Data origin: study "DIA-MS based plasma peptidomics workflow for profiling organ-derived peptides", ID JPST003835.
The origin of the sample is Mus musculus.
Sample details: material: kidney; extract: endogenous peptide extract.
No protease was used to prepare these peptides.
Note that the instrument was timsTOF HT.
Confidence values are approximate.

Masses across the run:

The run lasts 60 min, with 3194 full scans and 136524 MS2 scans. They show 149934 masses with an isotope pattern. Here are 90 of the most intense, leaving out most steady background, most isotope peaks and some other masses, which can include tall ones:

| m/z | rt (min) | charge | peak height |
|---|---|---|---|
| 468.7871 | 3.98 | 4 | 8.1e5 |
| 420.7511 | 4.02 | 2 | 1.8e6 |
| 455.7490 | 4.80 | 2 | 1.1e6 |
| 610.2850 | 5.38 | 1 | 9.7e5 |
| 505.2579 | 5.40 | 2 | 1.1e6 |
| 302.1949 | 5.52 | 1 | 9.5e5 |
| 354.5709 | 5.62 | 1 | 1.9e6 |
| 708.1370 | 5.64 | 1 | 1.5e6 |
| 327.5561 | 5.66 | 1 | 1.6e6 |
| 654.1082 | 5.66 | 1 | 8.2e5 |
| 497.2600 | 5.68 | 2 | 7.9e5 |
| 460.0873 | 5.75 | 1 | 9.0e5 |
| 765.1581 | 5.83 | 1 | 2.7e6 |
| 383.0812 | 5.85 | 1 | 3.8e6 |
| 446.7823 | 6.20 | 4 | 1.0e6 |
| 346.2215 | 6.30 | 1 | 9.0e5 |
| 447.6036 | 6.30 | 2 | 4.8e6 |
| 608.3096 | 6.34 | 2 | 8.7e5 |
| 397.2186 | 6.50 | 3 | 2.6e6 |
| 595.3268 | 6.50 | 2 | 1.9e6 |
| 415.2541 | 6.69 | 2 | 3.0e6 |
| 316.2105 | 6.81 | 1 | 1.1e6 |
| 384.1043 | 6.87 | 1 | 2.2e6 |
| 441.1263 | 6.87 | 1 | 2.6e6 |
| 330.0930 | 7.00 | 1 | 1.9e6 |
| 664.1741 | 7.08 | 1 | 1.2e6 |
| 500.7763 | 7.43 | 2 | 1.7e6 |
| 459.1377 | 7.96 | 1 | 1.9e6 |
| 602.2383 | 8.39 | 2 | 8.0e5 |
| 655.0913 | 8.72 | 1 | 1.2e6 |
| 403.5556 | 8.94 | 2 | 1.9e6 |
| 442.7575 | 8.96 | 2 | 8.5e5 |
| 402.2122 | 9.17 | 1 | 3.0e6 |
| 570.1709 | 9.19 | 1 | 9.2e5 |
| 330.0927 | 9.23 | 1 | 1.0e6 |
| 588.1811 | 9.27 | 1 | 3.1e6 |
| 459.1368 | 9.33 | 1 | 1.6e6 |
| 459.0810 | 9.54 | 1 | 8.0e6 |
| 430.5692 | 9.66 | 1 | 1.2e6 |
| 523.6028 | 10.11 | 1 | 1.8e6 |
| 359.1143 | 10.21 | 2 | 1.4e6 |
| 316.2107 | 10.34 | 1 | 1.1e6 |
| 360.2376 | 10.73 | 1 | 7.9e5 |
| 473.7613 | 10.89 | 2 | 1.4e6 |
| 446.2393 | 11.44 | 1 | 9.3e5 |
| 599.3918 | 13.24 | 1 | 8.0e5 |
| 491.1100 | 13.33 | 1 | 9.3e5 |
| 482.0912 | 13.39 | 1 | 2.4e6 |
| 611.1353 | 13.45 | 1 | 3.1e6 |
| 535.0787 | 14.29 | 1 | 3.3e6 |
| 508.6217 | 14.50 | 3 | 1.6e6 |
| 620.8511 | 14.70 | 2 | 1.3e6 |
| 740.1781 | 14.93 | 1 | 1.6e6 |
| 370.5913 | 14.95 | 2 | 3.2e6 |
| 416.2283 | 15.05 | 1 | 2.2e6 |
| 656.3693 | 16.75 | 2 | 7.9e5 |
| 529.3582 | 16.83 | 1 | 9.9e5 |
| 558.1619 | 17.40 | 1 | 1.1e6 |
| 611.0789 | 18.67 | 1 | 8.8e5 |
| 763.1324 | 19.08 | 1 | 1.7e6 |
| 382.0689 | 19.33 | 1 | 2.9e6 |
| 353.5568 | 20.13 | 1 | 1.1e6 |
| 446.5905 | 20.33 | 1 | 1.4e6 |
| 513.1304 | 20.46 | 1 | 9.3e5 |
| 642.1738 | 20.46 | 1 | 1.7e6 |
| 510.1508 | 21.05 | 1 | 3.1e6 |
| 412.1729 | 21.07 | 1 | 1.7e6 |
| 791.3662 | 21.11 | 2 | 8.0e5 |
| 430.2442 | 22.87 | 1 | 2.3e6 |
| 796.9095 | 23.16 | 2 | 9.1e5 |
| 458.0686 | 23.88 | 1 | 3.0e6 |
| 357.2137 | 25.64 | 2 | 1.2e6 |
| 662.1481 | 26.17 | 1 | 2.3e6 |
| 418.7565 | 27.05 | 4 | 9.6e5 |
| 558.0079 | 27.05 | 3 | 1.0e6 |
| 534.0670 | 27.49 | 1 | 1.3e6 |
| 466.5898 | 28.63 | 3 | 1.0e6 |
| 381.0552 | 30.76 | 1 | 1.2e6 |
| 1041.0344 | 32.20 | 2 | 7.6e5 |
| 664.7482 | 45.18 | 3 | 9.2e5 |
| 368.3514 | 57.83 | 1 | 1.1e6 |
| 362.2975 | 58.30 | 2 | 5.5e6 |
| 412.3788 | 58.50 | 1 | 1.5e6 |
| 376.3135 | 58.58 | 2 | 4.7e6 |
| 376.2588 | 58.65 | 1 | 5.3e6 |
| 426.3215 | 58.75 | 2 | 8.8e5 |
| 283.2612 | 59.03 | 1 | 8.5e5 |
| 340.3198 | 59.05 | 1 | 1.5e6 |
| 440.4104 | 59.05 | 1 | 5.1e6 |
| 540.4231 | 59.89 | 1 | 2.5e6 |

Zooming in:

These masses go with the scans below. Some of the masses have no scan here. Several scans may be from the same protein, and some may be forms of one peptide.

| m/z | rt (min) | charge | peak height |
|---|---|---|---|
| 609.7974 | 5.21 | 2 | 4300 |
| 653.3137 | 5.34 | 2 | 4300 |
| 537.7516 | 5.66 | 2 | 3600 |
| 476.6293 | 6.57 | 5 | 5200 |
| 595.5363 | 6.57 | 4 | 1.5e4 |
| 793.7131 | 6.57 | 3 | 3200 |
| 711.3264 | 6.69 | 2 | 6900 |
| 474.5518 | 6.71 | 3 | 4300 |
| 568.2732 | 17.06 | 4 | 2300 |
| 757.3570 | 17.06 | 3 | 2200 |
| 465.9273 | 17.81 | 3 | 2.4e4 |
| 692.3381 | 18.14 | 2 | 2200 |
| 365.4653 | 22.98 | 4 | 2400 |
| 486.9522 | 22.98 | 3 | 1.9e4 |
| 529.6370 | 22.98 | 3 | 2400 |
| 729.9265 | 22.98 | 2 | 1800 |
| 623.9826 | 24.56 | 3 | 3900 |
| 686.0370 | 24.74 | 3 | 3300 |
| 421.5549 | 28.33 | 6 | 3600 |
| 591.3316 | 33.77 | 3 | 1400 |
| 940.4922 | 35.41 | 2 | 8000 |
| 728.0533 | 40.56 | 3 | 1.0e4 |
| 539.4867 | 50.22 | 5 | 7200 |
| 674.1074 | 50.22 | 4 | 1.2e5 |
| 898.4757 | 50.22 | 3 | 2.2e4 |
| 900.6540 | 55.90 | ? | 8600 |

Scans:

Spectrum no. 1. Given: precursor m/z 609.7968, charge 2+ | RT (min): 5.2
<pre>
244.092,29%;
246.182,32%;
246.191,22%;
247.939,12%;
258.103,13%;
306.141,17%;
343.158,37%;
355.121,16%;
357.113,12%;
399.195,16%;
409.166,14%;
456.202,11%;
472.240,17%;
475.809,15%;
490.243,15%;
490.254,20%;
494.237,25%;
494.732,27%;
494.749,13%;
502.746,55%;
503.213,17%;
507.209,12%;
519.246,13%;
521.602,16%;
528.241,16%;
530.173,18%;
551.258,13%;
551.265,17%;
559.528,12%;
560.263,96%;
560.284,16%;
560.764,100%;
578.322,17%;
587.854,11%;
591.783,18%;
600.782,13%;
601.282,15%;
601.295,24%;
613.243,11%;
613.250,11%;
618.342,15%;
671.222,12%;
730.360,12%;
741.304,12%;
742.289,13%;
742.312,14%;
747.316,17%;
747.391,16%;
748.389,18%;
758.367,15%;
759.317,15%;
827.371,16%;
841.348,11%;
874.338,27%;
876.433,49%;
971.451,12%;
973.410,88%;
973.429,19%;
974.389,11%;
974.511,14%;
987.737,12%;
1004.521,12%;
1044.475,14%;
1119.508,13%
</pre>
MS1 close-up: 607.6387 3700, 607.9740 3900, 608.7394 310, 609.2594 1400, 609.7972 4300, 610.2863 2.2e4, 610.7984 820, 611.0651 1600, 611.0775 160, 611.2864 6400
Candidate sequences:
- VDQEEKEDVK (0.99)
From: ATP synthase peripheral stalk subunit d, mitochondrial (Atp5pd, Q9DCX2)
Fragment annotation: y9²⁺ isotope (560.76); y9²⁺ (560.26); b8 (973.41); y8²⁺ (502.75); y7 (876.43); b3 (343.16); y2 (246.18); y8-NH3²⁺ (494.24); y4 (490.25); y4-H2O (472.24); y6 (747.39); y5 (618.34); p-NH3²⁺ (601.28); p-H2O²⁺ (600.78); y9 (1119.51); y9-H2O²⁺ (551.26); y6-NH3 (730.36); b7-NH3 (841.35)

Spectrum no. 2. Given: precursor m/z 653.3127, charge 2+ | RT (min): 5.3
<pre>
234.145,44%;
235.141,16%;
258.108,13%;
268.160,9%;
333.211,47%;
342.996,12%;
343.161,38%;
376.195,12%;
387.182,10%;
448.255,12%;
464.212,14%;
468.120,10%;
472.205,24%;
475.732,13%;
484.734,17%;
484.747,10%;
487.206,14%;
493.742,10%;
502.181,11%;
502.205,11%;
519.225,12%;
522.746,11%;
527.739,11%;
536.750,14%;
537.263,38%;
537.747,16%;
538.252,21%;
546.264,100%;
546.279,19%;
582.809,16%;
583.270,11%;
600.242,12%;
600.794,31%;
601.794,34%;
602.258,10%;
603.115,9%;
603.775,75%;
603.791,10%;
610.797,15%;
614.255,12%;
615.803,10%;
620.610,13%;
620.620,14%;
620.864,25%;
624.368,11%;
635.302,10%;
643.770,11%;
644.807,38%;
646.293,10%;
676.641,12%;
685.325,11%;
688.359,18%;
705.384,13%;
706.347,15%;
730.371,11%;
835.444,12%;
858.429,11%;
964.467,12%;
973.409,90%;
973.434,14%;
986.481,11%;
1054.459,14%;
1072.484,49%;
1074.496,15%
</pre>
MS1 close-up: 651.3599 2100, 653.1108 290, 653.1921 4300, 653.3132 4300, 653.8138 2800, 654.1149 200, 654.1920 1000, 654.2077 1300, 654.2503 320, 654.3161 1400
Compared with scan 1, the neutral mass is about 87.03 Da heavier. The peaks in common include that scan's b3 and b8. Moved by the same mass, divided by the ion's charge: scan 1's y2 to 333.21 (y3 here), y5 to 705.38 (y6 here), y8²⁺ to 546.26 (y9²⁺ here), y9²⁺ to 603.78 (y10²⁺ here).
Candidate sequences:
- VDQEEKEDVKS (0.99)
From: ATP synthase peripheral stalk subunit d, mitochondrial (Atp5pd, Q9DCX2)
Fragment annotation: y9²⁺ (546.26); b8 (973.41); y10²⁺ (603.78); b9 (1072.48); y3 (333.21); y2 (234.15); b3 (343.16); p-NH3²⁺ (644.81); y9-H2O²⁺ (537.26); b10²⁺ (600.79); b4 (472.21); y9-NH3²⁺ isotope (538.25); y6-NH3 (688.36); y9-NH3²⁺ (537.75); y9-NH3 (1074.50); b9-H2O (1054.46); b8²⁺ (487.21); b9²⁺ (536.75); internal QE (258.11); y6 (705.38); internal DQEE (502.18); b9-H2O²⁺ (527.74)

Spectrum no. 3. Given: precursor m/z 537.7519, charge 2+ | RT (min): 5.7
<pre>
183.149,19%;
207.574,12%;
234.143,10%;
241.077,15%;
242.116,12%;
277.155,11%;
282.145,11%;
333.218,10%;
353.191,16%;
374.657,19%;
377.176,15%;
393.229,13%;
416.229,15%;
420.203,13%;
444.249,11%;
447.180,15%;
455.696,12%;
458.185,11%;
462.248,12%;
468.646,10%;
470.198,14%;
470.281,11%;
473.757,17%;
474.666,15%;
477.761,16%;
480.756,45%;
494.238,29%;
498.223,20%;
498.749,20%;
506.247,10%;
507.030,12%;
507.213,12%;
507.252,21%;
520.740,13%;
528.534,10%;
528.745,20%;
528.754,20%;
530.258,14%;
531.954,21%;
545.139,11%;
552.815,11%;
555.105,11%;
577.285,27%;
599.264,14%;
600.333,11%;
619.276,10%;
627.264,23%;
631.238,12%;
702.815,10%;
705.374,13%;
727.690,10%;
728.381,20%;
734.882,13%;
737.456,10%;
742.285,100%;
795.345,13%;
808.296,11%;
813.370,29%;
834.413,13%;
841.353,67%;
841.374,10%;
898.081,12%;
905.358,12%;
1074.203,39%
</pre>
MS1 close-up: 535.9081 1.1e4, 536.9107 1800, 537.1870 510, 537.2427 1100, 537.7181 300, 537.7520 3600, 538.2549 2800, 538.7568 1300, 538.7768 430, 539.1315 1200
Against scan 2, the neutral mass is about 231.12 Da lighter. The peaks in common include that scan's y2, y3 and y6. Shifted by that mass: scan 2's b4 to 241.08 (b2 here), b8 to 742.29 (b6 here), b9 to 841.35 (b7 here).
Candidate sequences:
- (pyro)-QEEKEDVKS (0.99)
From: ATP synthase peripheral stalk subunit d, mitochondrial (Atp5pd, Q9DCX2)
Fragment annotation: b6 (742.29); b7 (841.35); y5 (577.29); b5 (627.26); b4 (498.22); p-H2O²⁺ (528.75); y6²⁺ (353.19); b2 (241.08); a5 (599.26); y6 (705.37); y7 (834.41); y3 (333.22); y2 (234.14)

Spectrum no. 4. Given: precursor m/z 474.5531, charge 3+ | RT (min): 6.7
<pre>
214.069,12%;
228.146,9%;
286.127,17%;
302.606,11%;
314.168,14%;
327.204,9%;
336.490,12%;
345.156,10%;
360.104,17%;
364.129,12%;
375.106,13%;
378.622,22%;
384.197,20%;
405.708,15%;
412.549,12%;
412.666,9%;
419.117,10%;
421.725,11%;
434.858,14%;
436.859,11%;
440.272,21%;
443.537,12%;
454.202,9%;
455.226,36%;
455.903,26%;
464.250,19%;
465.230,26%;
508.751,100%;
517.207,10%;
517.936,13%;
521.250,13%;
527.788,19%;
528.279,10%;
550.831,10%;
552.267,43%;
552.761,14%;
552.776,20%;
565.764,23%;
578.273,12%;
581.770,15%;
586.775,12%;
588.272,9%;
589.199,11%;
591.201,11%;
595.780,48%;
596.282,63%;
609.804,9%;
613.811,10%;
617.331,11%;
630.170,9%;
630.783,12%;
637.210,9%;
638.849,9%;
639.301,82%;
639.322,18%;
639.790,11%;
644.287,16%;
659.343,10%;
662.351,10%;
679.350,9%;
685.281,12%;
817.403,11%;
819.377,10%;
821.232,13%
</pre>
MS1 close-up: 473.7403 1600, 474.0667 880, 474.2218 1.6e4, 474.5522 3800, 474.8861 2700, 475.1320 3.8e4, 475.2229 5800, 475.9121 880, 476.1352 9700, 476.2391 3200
Candidate sequences:
- GSSSSSSYGSGRRF (0.99)
From: Heterogeneous nuclear ribonucleoprotein A1 (Hnrnpa1, P49312)
Fragment annotation: y9²⁺ (508.75); y12²⁺ (639.30); y11²⁺ isotope (596.28); y11²⁺ (595.78); y10²⁺ (552.27); y8²⁺ (465.23); y11-H2O²⁺ (586.78); y12-NH3²⁺ (630.78); y7²⁺ (421.73); y6 (679.35)

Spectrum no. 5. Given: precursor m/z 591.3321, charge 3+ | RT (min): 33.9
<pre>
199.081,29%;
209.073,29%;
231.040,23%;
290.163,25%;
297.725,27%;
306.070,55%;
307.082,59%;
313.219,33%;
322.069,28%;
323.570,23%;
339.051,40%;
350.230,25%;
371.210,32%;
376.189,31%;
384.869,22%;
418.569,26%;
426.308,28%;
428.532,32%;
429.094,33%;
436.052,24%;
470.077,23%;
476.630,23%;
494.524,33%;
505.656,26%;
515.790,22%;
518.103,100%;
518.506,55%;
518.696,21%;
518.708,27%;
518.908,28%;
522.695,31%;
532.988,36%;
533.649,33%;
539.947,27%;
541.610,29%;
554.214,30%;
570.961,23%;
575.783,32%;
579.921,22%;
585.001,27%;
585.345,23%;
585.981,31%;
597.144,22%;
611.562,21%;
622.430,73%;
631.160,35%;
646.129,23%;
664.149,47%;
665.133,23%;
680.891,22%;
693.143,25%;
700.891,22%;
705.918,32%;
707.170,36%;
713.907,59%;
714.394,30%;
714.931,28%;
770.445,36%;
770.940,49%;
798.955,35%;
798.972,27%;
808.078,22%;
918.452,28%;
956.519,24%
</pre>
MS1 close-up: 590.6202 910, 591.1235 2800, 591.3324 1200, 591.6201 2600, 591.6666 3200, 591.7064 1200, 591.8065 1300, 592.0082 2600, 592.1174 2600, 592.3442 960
Candidate sequences:
- ALKIPVPEDKYTALVD (0.90)
From: ATP synthase peripheral stalk subunit d, mitochondrial (Atp5pd, Q9DCX2)
Fragment annotation: b6 (622.43); b13²⁺ (713.91); b14²⁺ isotope (770.94); b14²⁺ (770.45); b3 (313.22); y10²⁺ (575.78); b4 (426.31)

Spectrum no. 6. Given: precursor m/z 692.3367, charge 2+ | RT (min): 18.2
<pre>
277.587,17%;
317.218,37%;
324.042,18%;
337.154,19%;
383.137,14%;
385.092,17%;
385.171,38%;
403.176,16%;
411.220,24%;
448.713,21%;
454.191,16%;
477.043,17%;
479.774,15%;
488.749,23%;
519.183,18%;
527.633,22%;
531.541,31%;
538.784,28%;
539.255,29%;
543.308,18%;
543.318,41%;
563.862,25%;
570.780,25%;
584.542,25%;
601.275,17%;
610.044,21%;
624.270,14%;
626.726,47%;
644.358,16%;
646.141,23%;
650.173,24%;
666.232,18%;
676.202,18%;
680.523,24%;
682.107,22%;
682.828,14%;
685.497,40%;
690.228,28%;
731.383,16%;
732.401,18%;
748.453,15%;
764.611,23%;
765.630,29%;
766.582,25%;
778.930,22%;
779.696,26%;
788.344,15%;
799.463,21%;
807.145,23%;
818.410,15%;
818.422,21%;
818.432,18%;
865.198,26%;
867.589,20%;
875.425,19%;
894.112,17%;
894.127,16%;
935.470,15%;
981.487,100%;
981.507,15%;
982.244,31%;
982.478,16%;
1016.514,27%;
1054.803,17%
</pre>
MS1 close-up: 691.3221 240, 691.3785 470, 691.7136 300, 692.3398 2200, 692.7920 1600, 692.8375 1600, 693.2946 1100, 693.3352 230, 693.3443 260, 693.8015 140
Candidate sequences:
- SDSIYSSTPEVKA (0.99)
From: Serine-threonine kinase receptor-associated protein (Strap, Q9Z1Z2)
Fragment annotation: y9 (981.49); y5 (543.32); b4-H2O (385.17); y3 (317.22); y10-H2O²⁺ (538.78); y8 (818.42); b4 (403.18); y7 (731.38); y6 (644.36)

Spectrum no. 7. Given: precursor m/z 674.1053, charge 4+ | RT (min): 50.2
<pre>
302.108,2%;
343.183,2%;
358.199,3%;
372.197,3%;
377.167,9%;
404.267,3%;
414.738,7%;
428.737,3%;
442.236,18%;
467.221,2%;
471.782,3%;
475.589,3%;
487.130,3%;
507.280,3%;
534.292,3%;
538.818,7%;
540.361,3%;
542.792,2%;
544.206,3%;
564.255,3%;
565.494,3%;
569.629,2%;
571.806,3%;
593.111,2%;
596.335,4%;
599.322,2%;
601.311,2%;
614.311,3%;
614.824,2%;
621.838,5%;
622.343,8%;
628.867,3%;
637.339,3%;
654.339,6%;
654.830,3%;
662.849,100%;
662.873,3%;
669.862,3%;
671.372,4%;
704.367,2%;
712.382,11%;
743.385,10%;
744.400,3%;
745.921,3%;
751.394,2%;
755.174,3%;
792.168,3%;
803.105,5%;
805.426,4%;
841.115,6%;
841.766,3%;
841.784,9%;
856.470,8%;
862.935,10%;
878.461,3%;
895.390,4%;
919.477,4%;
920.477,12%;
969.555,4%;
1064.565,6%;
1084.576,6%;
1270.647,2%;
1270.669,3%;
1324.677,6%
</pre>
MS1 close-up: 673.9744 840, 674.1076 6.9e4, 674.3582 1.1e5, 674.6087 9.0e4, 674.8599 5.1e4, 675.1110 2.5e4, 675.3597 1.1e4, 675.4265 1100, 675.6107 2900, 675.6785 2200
Candidate sequences:
- ATDWRLILDWVPYINGKFKKDD (0.90)
From: Cytochrome b-c1 complex subunit 10 (Uqcr11, Q9CPX8)
Fragment annotation: y11²⁺ (662.85); y11³⁺ (442.24); b15-NH3²⁺ (920.48); y12²⁺ (712.38); b6 (743.39); y14²⁺ (862.94); y3 (377.17); b7 (856.47); b9 (1084.58); y11 (1324.68); y20³⁺ (841.12); y11-NH3²⁺ (654.34); y9 (1064.57); y15²⁺ (919.48); y13²⁺ (805.43); b8 (969.56); y10²⁺ (614.31); b6²⁺ (372.20); p-NH3⁴⁺ (669.86); internal KFK (404.27); b7²⁺ (428.74); b10 (1270.65); b9²⁺ (542.79)

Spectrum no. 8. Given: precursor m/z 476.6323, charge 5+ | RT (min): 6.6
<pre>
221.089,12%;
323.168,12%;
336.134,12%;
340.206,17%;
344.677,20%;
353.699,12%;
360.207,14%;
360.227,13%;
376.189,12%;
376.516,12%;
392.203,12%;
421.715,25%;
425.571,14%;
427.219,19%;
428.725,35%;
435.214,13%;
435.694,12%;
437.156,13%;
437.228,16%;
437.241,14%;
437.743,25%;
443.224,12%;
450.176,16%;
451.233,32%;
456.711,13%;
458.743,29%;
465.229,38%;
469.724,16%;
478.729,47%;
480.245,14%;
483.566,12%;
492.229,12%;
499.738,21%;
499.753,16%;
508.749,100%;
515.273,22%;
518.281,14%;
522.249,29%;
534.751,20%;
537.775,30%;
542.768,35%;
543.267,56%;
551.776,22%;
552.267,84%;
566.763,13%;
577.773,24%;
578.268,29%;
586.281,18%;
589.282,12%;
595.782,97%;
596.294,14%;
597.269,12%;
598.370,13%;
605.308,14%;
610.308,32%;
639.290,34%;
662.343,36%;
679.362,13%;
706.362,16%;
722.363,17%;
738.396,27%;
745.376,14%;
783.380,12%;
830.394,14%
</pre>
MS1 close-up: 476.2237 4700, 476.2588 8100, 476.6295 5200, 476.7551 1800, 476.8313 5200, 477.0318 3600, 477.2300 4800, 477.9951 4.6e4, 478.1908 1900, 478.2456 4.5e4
Compared with scan 4, this peptide measures about 957.49 Da heavier. Recurring here: scan 4's y6, y7²⁺, y8²⁺, y9²⁺, y10²⁺, y11²⁺ and y12²⁺.
Candidate sequences:
- KPRNQGGYGGSSSSSSYGSGRRF (0.90)
From: Heterogeneous nuclear ribonucleoprotein A1 (Hnrnpa1, P49312)
Fragment annotation: y9²⁺ (508.75); y11²⁺ (595.78); y10²⁺ (552.27); b11-NH3²⁺ (543.27); y8²⁺ (465.23); y6-NH3 (662.34); b11-H2O²⁺ (542.77); y12²⁺ (639.29); b8²⁺ (451.23); b7 (738.40); y7²⁺ (421.72); b11²⁺ (551.78); b10-NH3²⁺ (499.74); b12-H2O²⁺ (586.28); y4-NH3 (518.28); y5-NH3 (605.31); y8-NH3²⁺ (456.71); y6 (679.36); internal GY (221.09)

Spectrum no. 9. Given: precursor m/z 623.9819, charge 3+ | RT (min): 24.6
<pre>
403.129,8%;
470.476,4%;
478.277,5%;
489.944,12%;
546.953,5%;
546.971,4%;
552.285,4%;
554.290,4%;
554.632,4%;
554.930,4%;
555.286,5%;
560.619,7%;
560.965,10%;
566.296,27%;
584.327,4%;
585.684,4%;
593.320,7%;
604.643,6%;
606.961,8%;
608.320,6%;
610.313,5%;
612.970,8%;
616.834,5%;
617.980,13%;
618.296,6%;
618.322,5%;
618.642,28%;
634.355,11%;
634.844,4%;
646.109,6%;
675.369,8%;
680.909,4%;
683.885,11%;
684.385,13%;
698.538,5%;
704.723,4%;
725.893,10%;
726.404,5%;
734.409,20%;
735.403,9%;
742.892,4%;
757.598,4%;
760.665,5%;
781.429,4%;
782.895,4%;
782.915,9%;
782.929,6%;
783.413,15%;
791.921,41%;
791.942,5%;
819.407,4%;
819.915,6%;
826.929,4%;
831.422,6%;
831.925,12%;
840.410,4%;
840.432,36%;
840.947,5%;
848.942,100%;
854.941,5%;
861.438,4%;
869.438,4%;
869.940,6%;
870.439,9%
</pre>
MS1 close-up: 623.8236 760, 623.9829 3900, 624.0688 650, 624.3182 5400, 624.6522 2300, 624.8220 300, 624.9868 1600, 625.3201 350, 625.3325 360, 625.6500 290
Candidate sequences:
- (ac)-MNDTVTIRTRKFMTN (0.45)
- (ac)-MNDTVTLRTRKFMTN (0.45)
The sequence fits with Ile and with Leu.
From: Small ribosomal subunit protein eS24 (Rps24, P62849)
Fragment annotation (first sequence): y14²⁺ (848.94); y13²⁺ (791.92); y14-NH3²⁺ (840.43); y14³⁺ (566.30); y12²⁺ (734.41); y13-NH3²⁺ (783.41); p-H2O³⁺ (617.98); y11²⁺ isotope (684.39); y12³⁺ (489.94); y10²⁺ (634.36); y11²⁺ (683.89); y12-NH3²⁺ (725.89); y13-H2O²⁺ (782.92); b14²⁺ 2nd isotope (870.44); b3 (403.13); y11-NH3²⁺ (675.37); b14²⁺ isotope (869.94); b14²⁺ (869.44)

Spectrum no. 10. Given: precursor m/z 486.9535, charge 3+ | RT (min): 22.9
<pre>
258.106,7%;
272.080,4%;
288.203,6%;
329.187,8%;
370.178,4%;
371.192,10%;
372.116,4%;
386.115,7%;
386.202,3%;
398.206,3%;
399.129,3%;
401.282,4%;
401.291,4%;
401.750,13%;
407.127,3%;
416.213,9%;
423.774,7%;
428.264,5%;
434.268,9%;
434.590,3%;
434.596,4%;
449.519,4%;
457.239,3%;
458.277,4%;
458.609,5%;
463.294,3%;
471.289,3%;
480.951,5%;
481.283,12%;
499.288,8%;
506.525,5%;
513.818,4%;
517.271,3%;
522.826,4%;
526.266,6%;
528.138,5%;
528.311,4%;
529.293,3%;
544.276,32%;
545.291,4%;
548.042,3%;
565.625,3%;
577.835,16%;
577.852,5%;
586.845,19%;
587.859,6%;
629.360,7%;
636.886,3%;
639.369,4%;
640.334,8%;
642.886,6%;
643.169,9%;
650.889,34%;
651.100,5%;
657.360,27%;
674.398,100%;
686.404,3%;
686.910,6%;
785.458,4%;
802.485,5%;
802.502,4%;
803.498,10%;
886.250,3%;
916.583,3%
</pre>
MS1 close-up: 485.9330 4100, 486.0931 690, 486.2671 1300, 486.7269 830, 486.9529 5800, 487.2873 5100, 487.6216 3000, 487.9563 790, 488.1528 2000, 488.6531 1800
Candidate sequences:
- SAKEQIKWSLLR (0.99)
From: Coatomer subunit zeta-1 (Copz1, P61924)
Fragment annotation: y5 (674.40); y10²⁺ (650.89); b5 (544.28); b6 (657.36); y9²⁺ (586.85); y9-H2O²⁺ (577.84); y6²⁺ (401.75); p-NH3³⁺ (481.28); internal EQI (371.19); b4 (416.21); b6²⁺ (329.19); internal KEQI (499.29); b6-NH3 (640.33); a6 (629.36); b5-H2O (526.27); y2 (288.20); p-H2O³⁺ (480.95); internal IKW (428.26); y6 (802.50); b7 (785.46); y3 (401.29); y8-NH3²⁺ (513.82); internal AKEQ (457.24); internal KEQ (386.20); y4-NH3 (471.29); b4-H2O (398.21); y11²⁺ (686.40)

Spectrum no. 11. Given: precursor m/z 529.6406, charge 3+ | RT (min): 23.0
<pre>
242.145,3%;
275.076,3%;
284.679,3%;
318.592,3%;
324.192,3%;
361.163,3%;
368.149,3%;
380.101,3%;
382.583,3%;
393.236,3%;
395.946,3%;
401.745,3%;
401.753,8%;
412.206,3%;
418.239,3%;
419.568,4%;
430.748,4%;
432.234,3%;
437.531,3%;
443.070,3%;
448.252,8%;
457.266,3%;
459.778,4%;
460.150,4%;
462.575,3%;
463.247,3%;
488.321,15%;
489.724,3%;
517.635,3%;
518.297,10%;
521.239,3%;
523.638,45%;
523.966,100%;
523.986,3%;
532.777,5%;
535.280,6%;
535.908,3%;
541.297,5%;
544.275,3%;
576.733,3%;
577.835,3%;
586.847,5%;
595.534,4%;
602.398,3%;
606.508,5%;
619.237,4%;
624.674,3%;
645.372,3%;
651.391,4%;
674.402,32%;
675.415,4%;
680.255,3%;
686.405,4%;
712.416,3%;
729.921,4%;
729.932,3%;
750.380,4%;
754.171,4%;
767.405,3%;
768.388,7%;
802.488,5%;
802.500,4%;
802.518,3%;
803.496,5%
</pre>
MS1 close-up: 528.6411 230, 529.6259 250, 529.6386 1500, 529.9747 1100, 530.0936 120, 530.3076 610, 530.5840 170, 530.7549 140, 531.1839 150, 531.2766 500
Compared with scan 10, this peptide measures about 128.06 Da heavier. Recurring here: scan 10's y5, y6, y6²⁺, y9²⁺ and y11²⁺. Shifted by that mass: that scan's b4 to 544.28 (b5 here).
Candidate sequences:
- QSAKEQIKWSLLR (0.99)
From: Coatomer subunit zeta-1 (Copz1, P61924)
Fragment annotation: p-NH3³⁺ (523.97); p-H2O³⁺ (523.64); y5 (674.40); y4 (488.32); b8-H2O²⁺ (448.25); y6²⁺ (401.75); b7-NH3 (768.39); y9²⁺ (586.85); b9-H2O²⁺ (541.30); y6 isotope (803.50); y6 (802.49); y12²⁺ (729.92); y11²⁺ (686.41); b7-H2O (767.41); b8²⁺ (457.27); y6-NH3²⁺ (393.24); b5 (544.28); y9-H2O²⁺ (577.84)

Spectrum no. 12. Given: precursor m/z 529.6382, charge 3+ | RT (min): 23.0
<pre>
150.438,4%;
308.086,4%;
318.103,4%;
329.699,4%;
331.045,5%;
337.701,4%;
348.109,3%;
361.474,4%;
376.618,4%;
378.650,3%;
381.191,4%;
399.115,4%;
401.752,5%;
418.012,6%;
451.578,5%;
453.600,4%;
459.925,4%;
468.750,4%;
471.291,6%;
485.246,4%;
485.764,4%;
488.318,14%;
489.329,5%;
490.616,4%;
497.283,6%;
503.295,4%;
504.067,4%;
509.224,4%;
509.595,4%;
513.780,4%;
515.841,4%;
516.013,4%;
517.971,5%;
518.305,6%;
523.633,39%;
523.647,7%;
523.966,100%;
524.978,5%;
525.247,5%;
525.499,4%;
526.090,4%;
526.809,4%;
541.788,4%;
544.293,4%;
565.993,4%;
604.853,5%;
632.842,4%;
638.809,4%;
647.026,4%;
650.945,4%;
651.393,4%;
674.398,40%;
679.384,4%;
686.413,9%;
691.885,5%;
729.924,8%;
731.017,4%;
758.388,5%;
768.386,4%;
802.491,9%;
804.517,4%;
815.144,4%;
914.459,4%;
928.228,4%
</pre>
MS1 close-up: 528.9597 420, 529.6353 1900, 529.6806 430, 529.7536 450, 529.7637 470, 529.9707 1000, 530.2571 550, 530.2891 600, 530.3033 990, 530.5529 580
The same precursor as scan 11 and at about the same time. The peaks in common include scan 11's y4, y5, y6, y6²⁺, y11²⁺ and y12²⁺.
Candidate sequences:
- QSAKEQIKWSLLR (0.90)
From: Coatomer subunit zeta-1 (Copz1, P61924)
Fragment annotation: p-NH3³⁺ (523.97); y5 (674.40); p-H2O³⁺ (523.63); y4 (488.32); y6 (802.49); y11²⁺ (686.41); y12²⁺ (729.92); y4-NH3 (471.29); y6²⁺ (401.75); b7-NH3 (768.39); b9-NH3²⁺ (541.79); y5²⁺ (337.70)

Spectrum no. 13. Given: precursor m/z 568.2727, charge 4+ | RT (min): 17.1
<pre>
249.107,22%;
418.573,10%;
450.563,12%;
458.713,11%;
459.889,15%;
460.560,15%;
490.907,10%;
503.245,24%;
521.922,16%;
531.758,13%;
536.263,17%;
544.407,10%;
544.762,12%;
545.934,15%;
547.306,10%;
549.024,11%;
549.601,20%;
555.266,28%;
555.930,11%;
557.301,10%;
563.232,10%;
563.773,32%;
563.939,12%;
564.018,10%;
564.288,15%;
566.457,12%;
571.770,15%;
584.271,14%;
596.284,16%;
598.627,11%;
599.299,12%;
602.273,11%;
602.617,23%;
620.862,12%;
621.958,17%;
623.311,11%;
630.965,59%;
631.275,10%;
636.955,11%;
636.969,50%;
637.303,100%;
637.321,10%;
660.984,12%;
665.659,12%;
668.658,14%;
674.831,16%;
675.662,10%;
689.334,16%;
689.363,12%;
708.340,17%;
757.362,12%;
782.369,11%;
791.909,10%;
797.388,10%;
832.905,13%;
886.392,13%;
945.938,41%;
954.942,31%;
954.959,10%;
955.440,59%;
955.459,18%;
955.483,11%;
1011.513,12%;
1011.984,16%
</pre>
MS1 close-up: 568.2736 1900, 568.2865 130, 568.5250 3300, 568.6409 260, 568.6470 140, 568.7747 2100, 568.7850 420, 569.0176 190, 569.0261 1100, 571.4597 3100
Candidate sequences:
- (ac)-ADERKDEGKAPHWTSASLTE (0.90)
From: Microtubule-associated protein 2 (Map2, P20357)
Fragment annotation: b17³⁺ isotope (637.30); b17²⁺ isotope (955.44); b17³⁺ (636.97); b17-H2O²⁺ (945.94); p-H2O⁴⁺ (563.77); b17²⁺ (954.94); b14³⁺ (555.27); y2 (249.11); b9²⁺ (536.26); y7 (708.34); b10²⁺ (571.77); b15³⁺ (584.27); b7 (886.39); b6 (757.36); p-NH3⁴⁺ (564.02)

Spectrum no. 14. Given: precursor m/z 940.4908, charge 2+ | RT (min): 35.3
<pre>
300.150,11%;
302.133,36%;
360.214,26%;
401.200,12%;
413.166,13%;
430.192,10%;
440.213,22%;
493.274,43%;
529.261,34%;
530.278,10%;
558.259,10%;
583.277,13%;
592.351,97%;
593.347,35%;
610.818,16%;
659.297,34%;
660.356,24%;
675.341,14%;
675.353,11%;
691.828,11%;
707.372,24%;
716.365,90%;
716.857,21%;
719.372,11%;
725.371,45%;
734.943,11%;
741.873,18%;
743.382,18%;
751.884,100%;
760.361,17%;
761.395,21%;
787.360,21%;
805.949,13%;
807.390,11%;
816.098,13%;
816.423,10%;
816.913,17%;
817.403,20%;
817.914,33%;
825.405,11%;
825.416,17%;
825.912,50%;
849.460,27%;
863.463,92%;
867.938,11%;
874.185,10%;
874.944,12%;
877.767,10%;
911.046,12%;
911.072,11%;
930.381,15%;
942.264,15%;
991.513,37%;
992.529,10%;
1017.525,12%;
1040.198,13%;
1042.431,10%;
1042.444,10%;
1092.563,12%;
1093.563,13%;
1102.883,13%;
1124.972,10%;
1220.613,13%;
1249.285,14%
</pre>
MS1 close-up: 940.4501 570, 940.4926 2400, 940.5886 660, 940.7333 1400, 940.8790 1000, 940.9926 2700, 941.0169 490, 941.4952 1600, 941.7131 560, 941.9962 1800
Candidate sequences:
- GPLPQVDGVQTQQTAEVI (0.90)
From: Ensconsin (Map7, O88735)
Fragment annotation: b6 (592.35); b9 (863.46); b5 (493.27); b10 (991.51); internal TAE (302.13); y3 (360.21); b7 (707.37); y6 (660.36); internal PQVD (440.21); b12 (1220.61); b11 isotope (1093.56); internal TAEV (401.20); y9 (1017.53); b11 (1092.56); internal QTAE (430.19)

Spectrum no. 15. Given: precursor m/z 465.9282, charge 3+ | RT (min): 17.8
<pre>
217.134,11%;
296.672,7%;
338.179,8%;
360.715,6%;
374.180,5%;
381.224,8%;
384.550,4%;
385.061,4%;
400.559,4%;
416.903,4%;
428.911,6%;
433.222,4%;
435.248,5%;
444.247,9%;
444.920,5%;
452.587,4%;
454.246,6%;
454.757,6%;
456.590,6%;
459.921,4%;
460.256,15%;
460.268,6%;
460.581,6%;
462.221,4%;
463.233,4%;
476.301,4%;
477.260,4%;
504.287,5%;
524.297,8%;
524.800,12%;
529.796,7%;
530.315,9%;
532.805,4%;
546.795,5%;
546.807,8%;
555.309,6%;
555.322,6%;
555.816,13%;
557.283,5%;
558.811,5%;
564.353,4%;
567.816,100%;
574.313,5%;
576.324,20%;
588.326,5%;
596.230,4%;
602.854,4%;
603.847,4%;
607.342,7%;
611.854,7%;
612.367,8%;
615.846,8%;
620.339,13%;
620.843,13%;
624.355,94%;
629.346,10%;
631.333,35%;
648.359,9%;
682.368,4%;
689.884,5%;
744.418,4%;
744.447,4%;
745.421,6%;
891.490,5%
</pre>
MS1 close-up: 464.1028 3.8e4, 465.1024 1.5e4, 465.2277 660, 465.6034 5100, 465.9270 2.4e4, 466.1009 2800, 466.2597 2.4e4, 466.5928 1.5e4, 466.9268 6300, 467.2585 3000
Candidate sequences:
- MLSRFLGPRYR (0.99)
From: Cytochrome b-c1 complex subunit 10 (Uqcr11, Q9CPX8)
Fragment annotation: y9-NH3²⁺ (567.82); y10-NH3²⁺ (624.36); y5-NH3 (631.33); y9²⁺ (576.32); p-NH3³⁺ (460.26); a2 (217.13); y5 (648.36); y8-NH3²⁺ (524.30); y2 (338.18); y6²⁺ (381.22); b9²⁺ (529.80); y7²⁺ (454.76); y7-NH3 (891.49); y4-NH3 (574.31); y6-NH3 (744.42); y8²⁺ (532.81); y3-NH3 (477.26); y9³⁺ (384.55); p-H2O³⁺ (459.92)

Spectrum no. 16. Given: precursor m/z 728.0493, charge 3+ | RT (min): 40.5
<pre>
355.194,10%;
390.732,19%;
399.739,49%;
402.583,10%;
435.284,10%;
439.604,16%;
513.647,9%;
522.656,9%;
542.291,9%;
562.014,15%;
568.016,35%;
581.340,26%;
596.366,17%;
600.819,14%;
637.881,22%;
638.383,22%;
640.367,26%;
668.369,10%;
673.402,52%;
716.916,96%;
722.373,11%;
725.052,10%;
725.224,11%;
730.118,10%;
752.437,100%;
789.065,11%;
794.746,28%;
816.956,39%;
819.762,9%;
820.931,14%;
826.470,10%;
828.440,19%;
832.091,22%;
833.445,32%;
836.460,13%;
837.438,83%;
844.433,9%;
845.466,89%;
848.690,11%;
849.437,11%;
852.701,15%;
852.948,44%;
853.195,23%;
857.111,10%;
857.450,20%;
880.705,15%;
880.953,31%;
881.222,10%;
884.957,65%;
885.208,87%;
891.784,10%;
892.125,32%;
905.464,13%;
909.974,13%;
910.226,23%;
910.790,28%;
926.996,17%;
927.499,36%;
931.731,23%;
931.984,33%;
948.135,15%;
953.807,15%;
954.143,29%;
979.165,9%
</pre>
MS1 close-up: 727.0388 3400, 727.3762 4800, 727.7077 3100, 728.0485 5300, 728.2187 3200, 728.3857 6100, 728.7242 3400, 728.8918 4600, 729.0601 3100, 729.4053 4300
Candidate sequences: unassigned

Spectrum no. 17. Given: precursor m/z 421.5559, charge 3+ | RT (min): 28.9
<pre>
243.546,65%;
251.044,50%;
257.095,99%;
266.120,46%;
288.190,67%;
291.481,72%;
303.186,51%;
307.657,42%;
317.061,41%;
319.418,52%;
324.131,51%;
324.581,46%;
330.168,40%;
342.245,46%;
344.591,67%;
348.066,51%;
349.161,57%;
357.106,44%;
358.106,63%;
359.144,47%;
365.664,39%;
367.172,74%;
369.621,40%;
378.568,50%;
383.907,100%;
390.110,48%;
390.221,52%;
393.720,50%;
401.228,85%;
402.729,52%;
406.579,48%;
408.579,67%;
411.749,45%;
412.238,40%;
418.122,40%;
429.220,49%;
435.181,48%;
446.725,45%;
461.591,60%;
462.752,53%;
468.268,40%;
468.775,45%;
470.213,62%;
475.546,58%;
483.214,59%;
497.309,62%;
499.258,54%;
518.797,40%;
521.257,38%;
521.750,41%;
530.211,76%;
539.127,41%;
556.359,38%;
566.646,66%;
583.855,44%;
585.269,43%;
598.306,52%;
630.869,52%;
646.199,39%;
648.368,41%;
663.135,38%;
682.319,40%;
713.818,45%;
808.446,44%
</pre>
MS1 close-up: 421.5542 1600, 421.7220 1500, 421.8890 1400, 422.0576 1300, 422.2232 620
Candidate sequences: unidentified

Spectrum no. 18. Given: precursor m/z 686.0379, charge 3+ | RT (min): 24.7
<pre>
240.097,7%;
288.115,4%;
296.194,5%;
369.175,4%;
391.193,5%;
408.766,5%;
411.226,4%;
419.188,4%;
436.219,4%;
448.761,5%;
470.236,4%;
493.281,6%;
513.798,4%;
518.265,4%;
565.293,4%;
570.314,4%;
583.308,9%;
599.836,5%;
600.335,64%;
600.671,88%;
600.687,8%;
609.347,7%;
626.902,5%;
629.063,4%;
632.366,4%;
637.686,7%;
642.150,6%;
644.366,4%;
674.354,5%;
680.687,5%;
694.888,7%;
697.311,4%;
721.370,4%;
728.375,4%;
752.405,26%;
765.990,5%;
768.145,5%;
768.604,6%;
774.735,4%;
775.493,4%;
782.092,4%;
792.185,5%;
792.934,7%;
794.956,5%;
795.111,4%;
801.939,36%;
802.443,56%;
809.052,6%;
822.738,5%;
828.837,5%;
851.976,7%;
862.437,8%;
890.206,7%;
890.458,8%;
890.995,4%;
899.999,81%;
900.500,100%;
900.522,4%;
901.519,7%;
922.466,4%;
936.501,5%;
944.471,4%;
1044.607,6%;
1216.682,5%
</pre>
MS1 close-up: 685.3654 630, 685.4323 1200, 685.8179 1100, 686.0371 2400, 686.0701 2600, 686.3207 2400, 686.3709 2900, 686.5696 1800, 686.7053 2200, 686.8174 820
Candidate sequences:
- EQPVVDTATATEQAKQLVK (0.90)
From: Negative elongation factor E (Nelfe, P19426)
Fragment annotation: y17²⁺ isotope (900.50); y17²⁺ (900.00); y11-NH3²⁺ (600.34); y15²⁺ isotope (802.44); y15²⁺ (801.94); y14²⁺ (752.41); internal PVVDTA (583.31); b2-H2O (240.10); y15-H2O²⁺ (792.93); y13²⁺ (694.89); y9 (1044.61); y11-H2O²⁺ (599.84); y11 (1216.68); y9-H2O²⁺ (513.80); y17-H2O²⁺ (891.00); y12²⁺ (644.37); internal PVVD (411.23); b4-H2O (436.22)

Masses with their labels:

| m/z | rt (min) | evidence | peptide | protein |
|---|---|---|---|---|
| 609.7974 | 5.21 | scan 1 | VDQEEKEDVK | Atp5pd |
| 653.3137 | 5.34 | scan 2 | VDQEEKEDVKS | Atp5pd |
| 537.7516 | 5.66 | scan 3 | (pyro)-QEEKEDVKS | Atp5pd |
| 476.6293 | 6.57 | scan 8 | KPRNQGGYGGSSSSSSYGSGRRF | Hnrnpa1 |
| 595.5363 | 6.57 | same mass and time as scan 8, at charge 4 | KPRNQGGYGGSSSSSSYGSGRRF | Hnrnpa1 |
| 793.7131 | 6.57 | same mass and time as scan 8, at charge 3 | KPRNQGGYGGSSSSSSYGSGRRF | Hnrnpa1 |
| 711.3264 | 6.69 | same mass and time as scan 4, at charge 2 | GSSSSSSYGSGRRF | Hnrnpa1 |
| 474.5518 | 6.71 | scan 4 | GSSSSSSYGSGRRF | Hnrnpa1 |
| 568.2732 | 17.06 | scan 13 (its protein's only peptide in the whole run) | (ac)-ADERKDEGKAPHWTSASLTE | Map2 (rests on one peptide) |
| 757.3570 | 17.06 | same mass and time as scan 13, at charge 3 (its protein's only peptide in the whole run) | (ac)-ADERKDEGKAPHWTSASLTE | Map2 (rests on one peptide) |
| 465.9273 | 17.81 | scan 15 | MLSRFLGPRYR | Uqcr11 |
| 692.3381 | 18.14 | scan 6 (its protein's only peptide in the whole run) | SDSIYSSTPEVKA | Strap (rests on one peptide) |
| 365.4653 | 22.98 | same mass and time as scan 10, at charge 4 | SAKEQIKWSLLR | Copz1 |
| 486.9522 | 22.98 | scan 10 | SAKEQIKWSLLR | Copz1 |
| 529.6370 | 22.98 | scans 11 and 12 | QSAKEQIKWSLLR | Copz1 |
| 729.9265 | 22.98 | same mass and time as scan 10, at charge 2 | SAKEQIKWSLLR | Copz1 |
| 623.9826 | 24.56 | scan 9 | (ac)-MNDTVTIRTRKFMTN (I or L uncertain) | Rps24 |
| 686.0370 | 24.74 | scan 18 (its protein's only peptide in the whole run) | EQPVVDTATATEQAKQLVK | Nelfe (rests on one peptide) |
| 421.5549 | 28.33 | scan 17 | not assigned | - |
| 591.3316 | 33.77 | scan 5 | ALKIPVPEDKYTALVD | Atp5pd |
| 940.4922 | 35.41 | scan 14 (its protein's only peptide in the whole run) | GPLPQVDGVQTQQTAEVI | Map7 (rests on one peptide) |
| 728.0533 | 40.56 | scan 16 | not assigned | - |
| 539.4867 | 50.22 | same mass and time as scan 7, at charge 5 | ATDWRLILDWVPYINGKFKKDD | Uqcr11 |
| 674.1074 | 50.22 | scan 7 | ATDWRLILDWVPYINGKFKKDD | Uqcr11 |
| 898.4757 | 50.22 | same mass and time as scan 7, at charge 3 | ATDWRLILDWVPYINGKFKKDD | Uqcr11 |
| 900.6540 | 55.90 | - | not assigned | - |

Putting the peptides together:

- Scans 1, 2, 3 and 5: 4 peptides of ATP synthase peripheral stalk subunit d, mitochondrial (Atp5pd, Q9DCX2). These scans cover residues 76-100 of its 161 residues.
- Scans 4 and 8: 2 peptides of Heterogeneous nuclear ribonucleoprotein A1 (Hnrnpa1, P49312). These scans cover residues 298-320 of its 320 residues.
- Scans 7 and 15: 2 peptides of Cytochrome b-c1 complex subunit 10 (Uqcr11, Q9CPX8). These scans cover residues 1-11 and 35-56 of its 56 residues.
- Scans 10, 11 and 12: 2 peptides of Coatomer subunit zeta-1 (Copz1, P61924). These scans cover residues 165-177 of its 177 residues.